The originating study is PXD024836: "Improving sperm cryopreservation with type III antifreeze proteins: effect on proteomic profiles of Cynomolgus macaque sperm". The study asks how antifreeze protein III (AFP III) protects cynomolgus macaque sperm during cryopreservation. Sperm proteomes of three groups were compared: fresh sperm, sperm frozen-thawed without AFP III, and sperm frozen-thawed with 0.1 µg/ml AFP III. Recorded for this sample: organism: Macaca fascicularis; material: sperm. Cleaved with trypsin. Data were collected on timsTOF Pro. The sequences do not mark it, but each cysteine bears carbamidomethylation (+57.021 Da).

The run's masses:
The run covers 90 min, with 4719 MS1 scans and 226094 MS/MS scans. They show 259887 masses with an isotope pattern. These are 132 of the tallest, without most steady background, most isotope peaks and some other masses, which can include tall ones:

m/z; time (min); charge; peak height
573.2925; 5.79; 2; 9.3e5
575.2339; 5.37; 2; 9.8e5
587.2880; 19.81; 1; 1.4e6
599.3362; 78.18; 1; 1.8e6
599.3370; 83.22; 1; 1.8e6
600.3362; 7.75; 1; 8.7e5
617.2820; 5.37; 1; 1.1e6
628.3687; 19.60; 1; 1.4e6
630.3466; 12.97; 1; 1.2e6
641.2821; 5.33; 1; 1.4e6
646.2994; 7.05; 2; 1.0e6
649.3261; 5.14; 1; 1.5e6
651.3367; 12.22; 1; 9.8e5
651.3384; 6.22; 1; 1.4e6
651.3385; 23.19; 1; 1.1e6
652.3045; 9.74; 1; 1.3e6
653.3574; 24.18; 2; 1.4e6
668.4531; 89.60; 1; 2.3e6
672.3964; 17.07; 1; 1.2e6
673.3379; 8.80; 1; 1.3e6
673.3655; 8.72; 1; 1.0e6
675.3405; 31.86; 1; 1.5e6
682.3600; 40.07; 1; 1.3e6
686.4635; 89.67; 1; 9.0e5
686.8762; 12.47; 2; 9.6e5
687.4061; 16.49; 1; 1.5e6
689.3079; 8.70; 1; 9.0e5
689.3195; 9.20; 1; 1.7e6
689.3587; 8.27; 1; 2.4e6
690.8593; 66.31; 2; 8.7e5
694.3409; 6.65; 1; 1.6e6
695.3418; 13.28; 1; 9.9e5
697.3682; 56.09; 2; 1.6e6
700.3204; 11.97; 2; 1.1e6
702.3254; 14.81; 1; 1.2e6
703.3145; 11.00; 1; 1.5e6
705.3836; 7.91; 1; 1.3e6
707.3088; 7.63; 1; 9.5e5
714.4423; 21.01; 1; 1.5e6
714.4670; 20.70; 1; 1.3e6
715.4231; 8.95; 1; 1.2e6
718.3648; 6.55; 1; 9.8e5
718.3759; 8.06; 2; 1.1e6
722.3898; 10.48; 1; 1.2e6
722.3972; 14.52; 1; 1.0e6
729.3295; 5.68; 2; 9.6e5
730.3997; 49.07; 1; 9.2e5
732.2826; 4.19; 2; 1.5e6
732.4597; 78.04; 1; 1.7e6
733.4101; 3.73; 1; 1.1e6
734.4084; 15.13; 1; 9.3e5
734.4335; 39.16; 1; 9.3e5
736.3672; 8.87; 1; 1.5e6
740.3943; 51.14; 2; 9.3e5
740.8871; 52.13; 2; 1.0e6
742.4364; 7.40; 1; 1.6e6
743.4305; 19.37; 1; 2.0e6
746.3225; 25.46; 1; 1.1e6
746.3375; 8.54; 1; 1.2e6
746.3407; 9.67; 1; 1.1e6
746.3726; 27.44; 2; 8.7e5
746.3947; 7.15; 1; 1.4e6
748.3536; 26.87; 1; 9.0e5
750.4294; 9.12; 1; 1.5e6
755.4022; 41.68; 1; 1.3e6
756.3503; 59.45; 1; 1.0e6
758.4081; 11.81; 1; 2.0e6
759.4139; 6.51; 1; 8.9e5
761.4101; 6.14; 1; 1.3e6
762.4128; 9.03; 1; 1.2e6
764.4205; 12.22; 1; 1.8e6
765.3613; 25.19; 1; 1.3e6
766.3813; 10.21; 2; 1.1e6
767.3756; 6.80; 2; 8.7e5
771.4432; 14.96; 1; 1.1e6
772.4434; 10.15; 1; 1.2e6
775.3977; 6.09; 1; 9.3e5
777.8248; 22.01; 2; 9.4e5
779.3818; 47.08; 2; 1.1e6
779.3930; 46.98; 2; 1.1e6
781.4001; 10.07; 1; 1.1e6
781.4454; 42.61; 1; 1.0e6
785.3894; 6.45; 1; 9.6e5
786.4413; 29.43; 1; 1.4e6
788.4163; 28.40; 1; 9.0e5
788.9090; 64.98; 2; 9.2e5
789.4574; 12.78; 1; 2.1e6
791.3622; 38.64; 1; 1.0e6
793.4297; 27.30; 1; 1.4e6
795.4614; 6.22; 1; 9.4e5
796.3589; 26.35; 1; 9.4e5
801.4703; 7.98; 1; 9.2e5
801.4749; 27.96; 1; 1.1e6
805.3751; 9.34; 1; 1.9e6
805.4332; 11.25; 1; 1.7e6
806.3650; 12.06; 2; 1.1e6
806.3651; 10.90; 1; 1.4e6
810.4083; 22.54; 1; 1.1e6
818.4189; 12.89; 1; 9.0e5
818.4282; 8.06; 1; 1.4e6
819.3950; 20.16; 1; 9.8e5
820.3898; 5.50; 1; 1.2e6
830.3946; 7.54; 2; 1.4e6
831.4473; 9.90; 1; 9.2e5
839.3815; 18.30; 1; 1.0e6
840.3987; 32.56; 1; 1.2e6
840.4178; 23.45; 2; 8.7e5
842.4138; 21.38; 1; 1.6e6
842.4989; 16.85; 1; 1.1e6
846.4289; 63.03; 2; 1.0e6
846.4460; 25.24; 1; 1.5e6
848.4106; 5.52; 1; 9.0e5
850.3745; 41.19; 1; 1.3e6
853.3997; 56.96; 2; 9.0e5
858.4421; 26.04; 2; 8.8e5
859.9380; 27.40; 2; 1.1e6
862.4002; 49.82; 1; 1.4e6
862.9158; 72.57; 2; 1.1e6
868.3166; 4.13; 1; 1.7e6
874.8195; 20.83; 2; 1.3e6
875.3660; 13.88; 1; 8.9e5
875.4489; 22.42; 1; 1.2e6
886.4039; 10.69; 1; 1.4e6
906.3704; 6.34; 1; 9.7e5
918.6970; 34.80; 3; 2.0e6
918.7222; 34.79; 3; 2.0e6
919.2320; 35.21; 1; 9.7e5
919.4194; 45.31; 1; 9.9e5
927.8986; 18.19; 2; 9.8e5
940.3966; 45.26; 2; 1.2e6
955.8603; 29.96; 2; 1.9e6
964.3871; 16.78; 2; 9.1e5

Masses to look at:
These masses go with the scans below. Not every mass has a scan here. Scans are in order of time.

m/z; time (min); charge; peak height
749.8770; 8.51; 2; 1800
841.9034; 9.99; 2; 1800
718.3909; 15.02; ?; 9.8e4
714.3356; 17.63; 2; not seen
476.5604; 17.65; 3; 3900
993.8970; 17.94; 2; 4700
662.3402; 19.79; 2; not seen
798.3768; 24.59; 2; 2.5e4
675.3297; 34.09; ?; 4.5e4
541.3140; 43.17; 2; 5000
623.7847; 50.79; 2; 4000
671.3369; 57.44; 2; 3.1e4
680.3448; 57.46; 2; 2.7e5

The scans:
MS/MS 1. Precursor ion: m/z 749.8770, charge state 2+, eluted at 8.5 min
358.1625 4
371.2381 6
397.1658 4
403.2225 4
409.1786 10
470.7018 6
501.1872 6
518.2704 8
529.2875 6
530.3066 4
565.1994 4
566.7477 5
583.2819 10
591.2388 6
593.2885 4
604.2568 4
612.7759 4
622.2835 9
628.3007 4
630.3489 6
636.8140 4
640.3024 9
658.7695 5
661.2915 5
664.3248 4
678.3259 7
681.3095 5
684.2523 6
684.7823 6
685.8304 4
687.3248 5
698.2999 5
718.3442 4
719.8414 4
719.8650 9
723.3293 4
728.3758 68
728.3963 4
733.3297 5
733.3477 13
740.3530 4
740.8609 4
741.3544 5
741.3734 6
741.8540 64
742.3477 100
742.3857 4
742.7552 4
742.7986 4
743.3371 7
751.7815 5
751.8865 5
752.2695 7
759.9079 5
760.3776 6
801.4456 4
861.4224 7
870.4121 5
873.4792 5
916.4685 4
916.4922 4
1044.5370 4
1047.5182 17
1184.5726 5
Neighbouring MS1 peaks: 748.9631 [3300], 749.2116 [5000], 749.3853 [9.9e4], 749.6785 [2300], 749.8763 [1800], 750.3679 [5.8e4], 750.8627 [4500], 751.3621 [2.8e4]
Candidate sequences:
  KYYQDK[Carbamyl]TGTVPR (prob. 0.40)
Ions assigned:
  371.2381 y3
  630.3489 y6
  801.4456 y7
  916.4922 y8
  1044.5370 y9
  685.8304 y11++
  583.2819 b4
  698.2999 b5
  740.8609 parent-H2O++
  741.3734 parent-NH3++

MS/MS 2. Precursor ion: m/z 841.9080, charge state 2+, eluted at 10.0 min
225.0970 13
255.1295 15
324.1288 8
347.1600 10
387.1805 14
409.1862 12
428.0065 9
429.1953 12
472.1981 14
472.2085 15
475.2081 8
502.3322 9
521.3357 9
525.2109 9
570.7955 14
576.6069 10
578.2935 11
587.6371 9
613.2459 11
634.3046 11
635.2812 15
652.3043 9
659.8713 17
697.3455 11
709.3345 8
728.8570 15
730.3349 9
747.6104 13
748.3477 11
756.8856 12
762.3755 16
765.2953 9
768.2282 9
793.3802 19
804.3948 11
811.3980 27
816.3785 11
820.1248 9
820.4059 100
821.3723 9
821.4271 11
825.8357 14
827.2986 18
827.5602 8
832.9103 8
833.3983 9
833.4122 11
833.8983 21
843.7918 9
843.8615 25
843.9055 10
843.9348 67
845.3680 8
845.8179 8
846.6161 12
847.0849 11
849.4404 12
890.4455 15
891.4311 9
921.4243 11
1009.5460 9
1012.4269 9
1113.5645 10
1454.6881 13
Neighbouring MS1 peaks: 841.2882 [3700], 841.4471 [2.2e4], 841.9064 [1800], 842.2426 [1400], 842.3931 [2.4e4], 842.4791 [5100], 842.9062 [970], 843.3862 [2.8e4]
Candidate sequences:
  EVQDAHIQQMAK[Carbamyl]NK (prob. 0.20)
  EVQDAHIQQMAKNK[Carbamyl] (prob. 0.15)
The peaks do not settle the modification site.
Ions assigned (first sequence):
  762.3755 y6
  890.4455 y7
  570.7955 y9++
  1454.6881 y12
  472.2085 b4
  793.3802 b7
  921.4243 b8
  832.9103 parent-H2O++
  833.3983 parent-NH3++
  833.4122 parent-H2O++ 13C

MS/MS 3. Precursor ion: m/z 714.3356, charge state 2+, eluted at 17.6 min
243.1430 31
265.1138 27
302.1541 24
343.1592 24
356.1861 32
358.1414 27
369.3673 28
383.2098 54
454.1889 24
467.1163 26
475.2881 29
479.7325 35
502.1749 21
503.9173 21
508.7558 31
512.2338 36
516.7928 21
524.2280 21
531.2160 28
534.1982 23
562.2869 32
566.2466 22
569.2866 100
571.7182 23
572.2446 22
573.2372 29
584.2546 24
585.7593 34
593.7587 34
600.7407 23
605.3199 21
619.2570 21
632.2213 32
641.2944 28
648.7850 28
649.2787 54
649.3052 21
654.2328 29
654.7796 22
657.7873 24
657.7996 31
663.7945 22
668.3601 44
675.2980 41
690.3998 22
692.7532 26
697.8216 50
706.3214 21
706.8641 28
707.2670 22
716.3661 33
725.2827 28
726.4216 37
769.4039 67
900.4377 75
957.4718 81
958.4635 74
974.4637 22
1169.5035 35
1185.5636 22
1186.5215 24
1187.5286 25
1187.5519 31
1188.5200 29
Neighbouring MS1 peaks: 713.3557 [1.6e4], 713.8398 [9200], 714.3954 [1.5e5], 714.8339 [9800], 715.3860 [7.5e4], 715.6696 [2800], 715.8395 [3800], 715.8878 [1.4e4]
Candidate sequences:
  LQNDGMTVWHAR (prob. 0.99)
Ions assigned:
  383.2098 y3
  569.2866 y4
  668.3601 y5
  769.4039 y6
  900.4377 y7
  957.4718 y8
  1186.5215 y10
  593.7587 y10++
  657.7996 y11++
  356.1861 b3
  1169.5035 y10-NH3
  648.7850 y11-H2O++
  649.2787 y11-NH3++
  454.1889 b4-NH3
  1187.5286 y10 13C

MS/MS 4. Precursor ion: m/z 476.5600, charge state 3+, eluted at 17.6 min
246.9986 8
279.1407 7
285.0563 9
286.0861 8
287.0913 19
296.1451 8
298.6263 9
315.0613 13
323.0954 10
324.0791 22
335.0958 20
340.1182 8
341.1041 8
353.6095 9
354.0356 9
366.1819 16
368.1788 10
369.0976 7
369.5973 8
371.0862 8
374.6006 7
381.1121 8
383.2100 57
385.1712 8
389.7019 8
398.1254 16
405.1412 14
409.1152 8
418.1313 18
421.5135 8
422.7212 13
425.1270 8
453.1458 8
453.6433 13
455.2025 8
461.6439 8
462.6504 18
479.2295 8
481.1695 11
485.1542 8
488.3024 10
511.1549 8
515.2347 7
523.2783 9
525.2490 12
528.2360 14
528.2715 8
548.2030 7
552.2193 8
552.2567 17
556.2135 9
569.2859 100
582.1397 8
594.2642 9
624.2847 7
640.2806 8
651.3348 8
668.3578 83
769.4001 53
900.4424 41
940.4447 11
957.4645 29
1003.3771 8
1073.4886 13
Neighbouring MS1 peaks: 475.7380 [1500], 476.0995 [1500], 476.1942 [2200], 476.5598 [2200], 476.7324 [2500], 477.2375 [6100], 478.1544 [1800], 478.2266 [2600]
Same neutral mass as scan 3, at another charge and at about the same time. Recurring here: scan 3's y3, y4, y5, y6, y7 and y8.
Candidate sequences:
  LQNDGMTVWHAR (prob. 0.99)
Ions assigned:
  383.2100 y3
  569.2859 y4
  668.3578 y5
  769.4001 y6
  900.4424 y7
  957.4645 y8
  479.2295 y8++
  528.2360 b5
  366.1819 y3-NH3
  552.2567 y4-NH3
  651.3348 y5-NH3
  940.4447 y8-NH3
  405.1412 DGMT internal

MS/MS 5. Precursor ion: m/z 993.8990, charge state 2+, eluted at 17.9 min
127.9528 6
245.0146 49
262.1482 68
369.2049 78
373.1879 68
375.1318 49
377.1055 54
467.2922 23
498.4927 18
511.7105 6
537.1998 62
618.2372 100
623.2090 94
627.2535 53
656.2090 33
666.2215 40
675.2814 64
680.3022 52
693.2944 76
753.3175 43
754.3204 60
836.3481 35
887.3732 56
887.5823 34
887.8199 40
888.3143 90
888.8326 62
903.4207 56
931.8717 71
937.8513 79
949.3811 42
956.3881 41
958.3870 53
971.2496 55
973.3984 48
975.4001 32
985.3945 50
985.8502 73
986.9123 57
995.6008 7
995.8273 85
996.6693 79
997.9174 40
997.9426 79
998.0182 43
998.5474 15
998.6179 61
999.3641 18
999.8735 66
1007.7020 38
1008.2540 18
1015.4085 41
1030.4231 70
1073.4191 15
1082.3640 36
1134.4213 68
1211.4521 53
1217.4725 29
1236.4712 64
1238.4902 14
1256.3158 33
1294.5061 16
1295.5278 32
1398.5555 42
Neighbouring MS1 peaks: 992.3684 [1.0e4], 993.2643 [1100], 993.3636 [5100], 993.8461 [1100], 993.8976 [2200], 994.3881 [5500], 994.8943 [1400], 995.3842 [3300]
Candidate sequences:
  LVCSEYTCSGHGVCDSR (prob. 0.99)
Ions assigned:
  262.1482 y2
  537.1998 y4
  693.2944 y6
  887.3732 y8
  1134.4213 y10
  618.2372 y11++
  1398.5555 y12
  887.8199 y15++
  373.1879 b3
  1294.5061 b11
  675.2814 y6-H2O
  956.3881 y9-H2O
  1217.4725 y11-H2O
  985.3945 parent-NH3++
  375.1318 VCD internal
  377.1055 CSE internal

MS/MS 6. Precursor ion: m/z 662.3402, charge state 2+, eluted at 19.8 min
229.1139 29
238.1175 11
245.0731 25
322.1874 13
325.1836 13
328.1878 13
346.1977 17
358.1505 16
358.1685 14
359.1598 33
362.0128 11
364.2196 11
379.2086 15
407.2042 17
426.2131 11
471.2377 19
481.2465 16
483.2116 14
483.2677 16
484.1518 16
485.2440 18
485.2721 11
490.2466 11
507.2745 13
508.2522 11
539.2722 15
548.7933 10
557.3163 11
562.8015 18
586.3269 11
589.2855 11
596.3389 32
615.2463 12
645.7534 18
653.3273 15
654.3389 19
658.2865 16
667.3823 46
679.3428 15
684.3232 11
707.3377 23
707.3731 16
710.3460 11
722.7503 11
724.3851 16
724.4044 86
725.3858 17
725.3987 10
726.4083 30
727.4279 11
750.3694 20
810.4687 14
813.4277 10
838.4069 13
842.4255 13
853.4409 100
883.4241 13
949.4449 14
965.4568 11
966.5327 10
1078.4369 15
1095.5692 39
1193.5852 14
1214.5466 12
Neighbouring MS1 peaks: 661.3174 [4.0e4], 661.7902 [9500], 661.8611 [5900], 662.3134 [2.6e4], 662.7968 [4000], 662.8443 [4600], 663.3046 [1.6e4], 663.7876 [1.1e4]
Candidate sequences:
  LDELEGALHQAK (prob. 0.99)
Ions assigned:
  483.2677 y4
  596.3389 y5
  667.3823 y6
  724.4044 y7
  853.4409 y8
  966.5327 y9
  1095.5692 y10
  229.1139 b2
  358.1505 b3
  471.2377 b4
  589.2855 b11++
  707.3731 y7-NH3
  539.2722 y10-H2O++
  1193.5852 y11-NH3
  710.3460 b7-H2O
  653.3273 parent-H2O++

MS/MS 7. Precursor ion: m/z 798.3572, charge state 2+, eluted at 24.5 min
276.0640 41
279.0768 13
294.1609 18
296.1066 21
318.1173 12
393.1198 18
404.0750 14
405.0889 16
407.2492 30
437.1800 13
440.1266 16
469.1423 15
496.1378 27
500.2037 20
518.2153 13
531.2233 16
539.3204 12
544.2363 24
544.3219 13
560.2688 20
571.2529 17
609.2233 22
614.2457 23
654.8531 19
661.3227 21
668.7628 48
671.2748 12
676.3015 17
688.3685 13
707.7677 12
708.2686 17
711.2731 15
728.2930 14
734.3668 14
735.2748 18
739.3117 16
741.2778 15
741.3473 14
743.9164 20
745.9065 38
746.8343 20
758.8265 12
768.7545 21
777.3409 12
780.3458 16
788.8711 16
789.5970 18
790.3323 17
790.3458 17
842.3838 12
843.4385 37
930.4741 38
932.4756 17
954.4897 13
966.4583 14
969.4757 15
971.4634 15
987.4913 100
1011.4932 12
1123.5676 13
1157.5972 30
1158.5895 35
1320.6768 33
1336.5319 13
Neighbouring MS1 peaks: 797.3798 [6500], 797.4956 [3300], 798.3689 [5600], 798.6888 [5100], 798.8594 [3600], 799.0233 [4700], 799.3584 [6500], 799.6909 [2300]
Candidate sequences:
  DCYGLGSGQNHFIK (prob. 0.99)
Ions assigned:
  544.3219 y4
  843.4385 y7
  930.4741 y8
  987.4913 y9
  1157.5972 y11
  1320.6768 y12
  276.0640 b2
  496.1378 b4
  609.2233 b5
  1336.5319 b12
  668.7628 b12++
  969.4757 y9-H2O
  735.2748 b7-H2O

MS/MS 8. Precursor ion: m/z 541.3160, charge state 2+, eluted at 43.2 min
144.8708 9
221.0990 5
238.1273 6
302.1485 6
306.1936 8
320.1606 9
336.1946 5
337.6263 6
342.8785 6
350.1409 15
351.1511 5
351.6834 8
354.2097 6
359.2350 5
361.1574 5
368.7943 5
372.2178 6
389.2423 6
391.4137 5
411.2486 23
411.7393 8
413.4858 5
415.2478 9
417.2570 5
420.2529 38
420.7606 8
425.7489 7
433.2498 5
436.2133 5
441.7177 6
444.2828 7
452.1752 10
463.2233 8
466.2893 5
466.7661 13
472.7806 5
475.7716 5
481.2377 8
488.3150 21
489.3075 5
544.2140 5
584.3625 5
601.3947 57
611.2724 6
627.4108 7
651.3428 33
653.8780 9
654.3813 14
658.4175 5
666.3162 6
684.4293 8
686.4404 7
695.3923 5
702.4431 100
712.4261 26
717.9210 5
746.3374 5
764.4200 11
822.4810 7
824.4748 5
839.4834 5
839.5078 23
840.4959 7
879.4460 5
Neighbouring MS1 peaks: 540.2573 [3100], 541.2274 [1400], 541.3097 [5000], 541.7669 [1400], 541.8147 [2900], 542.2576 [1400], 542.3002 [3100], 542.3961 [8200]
Candidate sequences:
  LEHTIVTLR (prob. 0.98)
Ions assigned:
  389.2423 y3
  488.3150 y4
  601.3947 y5
  702.4431 y6
  839.5078 y7
  420.2529 y7++
  481.2377 b4
  372.2178 y3-NH3
  584.3625 y5-NH3
  684.4293 y6-H2O
  822.4810 y7-NH3
  411.2486 y7-H2O++
  411.7393 y7-NH3++
  475.7716 y8-H2O++
  463.2233 b4-H2O
  415.2478 TIVT internal

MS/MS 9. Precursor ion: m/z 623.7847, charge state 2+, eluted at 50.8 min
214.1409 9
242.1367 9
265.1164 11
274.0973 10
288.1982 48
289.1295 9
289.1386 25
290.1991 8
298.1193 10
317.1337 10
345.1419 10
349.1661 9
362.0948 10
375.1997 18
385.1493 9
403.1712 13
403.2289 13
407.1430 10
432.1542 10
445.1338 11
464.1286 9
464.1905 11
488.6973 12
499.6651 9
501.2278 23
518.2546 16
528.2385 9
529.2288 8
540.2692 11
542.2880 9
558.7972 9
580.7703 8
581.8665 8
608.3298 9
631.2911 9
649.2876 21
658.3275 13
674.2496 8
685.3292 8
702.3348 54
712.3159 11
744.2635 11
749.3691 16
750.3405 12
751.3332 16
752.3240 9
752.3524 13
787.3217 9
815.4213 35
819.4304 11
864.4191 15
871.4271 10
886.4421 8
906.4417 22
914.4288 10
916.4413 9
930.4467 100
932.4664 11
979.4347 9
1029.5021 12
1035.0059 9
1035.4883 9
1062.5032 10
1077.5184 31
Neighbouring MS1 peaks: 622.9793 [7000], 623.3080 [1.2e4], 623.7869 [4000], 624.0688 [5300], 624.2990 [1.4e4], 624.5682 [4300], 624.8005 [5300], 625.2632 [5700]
Candidate sequences: no confident match

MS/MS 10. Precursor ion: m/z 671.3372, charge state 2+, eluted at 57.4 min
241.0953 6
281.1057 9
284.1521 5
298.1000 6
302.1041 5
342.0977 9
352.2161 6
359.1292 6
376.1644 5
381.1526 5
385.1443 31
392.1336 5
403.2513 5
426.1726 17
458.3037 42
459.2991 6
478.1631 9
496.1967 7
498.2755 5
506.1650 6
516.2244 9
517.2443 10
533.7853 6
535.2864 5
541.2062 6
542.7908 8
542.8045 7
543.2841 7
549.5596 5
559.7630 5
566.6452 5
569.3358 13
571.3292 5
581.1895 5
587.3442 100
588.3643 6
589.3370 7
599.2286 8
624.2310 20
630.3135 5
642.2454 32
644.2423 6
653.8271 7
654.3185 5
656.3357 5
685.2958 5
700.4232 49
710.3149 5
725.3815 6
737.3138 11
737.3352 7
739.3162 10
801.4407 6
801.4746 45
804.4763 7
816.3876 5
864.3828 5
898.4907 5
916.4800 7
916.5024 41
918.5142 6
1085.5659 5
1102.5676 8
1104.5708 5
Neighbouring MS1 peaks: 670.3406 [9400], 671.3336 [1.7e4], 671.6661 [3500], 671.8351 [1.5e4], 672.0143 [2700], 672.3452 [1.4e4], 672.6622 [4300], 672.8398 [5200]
Candidate sequences:
  [Glu->pyro-Glu]-EQWDTIEGLIR (prob. 0.75)
Ions assigned:
  458.3037 y4
  587.3442 y5
  700.4232 y6
  801.4746 y7
  916.5024 y8
  1102.5676 y9
  426.1726 b3
  642.2454 b5
  569.3358 y5-H2O
  898.4907 y8-H2O
  542.7908 y9-H2O++
  543.2841 y9-NH3++
  624.2310 b5-H2O
  737.3138 b6-H2O

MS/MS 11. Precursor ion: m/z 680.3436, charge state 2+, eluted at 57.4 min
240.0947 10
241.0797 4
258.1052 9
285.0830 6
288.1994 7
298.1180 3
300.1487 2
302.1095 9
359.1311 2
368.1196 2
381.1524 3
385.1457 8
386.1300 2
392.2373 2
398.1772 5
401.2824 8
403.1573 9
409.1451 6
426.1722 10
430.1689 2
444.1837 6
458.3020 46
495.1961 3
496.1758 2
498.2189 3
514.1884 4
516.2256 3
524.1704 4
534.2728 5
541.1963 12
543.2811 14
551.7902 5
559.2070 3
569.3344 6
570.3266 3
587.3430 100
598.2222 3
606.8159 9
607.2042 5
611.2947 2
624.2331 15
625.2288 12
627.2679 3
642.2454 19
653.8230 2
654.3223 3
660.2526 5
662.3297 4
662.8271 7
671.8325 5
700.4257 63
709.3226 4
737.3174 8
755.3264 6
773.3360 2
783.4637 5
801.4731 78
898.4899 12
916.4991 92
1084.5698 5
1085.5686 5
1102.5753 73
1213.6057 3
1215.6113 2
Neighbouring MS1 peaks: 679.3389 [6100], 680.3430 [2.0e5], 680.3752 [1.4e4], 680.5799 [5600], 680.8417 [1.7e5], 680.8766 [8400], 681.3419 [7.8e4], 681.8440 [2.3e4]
Candidate sequences:
  EQWDTIEGLIR (prob. 0.99)
Ions assigned:
  288.1994 y2
  401.2824 y3
  458.3020 y4
  587.3430 y5
  700.4257 y6
  801.4731 y7
  916.4991 y8
  1102.5753 y9
  551.7902 y9++
  258.1052 b2
  444.1837 b3
  559.2070 b4
  660.2526 b5
  773.3360 b6
  569.3344 y5-H2O
  783.4637 y7-H2O
  392.2373 y7-H2O++
  898.4899 y8-H2O
  1084.5698 y9-H2O
  543.2811 y9-NH3++
  1213.6057 y10-NH3
  606.8159 y10-H2O++
  240.0947 b2-H2O
  241.0797 b2-NH3
  426.1722 b3-H2O
  541.1963 b4-H2O
  642.2454 b5-H2O
  755.3264 b6-H2O
  671.8325 parent-NH3++
  302.1095 WD internal
  385.1457 WDT-H2O internal
  403.1573 WDT internal
  430.1689 QWD internal
  1085.5686 y9-H2O 13C

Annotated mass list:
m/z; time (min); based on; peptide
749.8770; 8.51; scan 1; KYYQDK[Carbamyl]TGTVPR (only a guess)
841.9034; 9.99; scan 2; EVQDAHIQQMAK[Carbamyl]NK (only a guess)
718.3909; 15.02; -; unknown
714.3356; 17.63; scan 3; LQNDGMTVWHAR
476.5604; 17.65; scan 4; LQNDGMTVWHAR
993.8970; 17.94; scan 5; LVCSEYTCSGHGVCDSR
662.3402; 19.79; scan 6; LDELEGALHQAK
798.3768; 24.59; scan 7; DCYGLGSGQNHFIK
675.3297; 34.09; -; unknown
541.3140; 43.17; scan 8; LEHTIVTLR
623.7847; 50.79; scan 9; unknown
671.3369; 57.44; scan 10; [Glu->pyro-Glu]-EQWDTIEGLIR (uncertain)
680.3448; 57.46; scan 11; EQWDTIEGLIR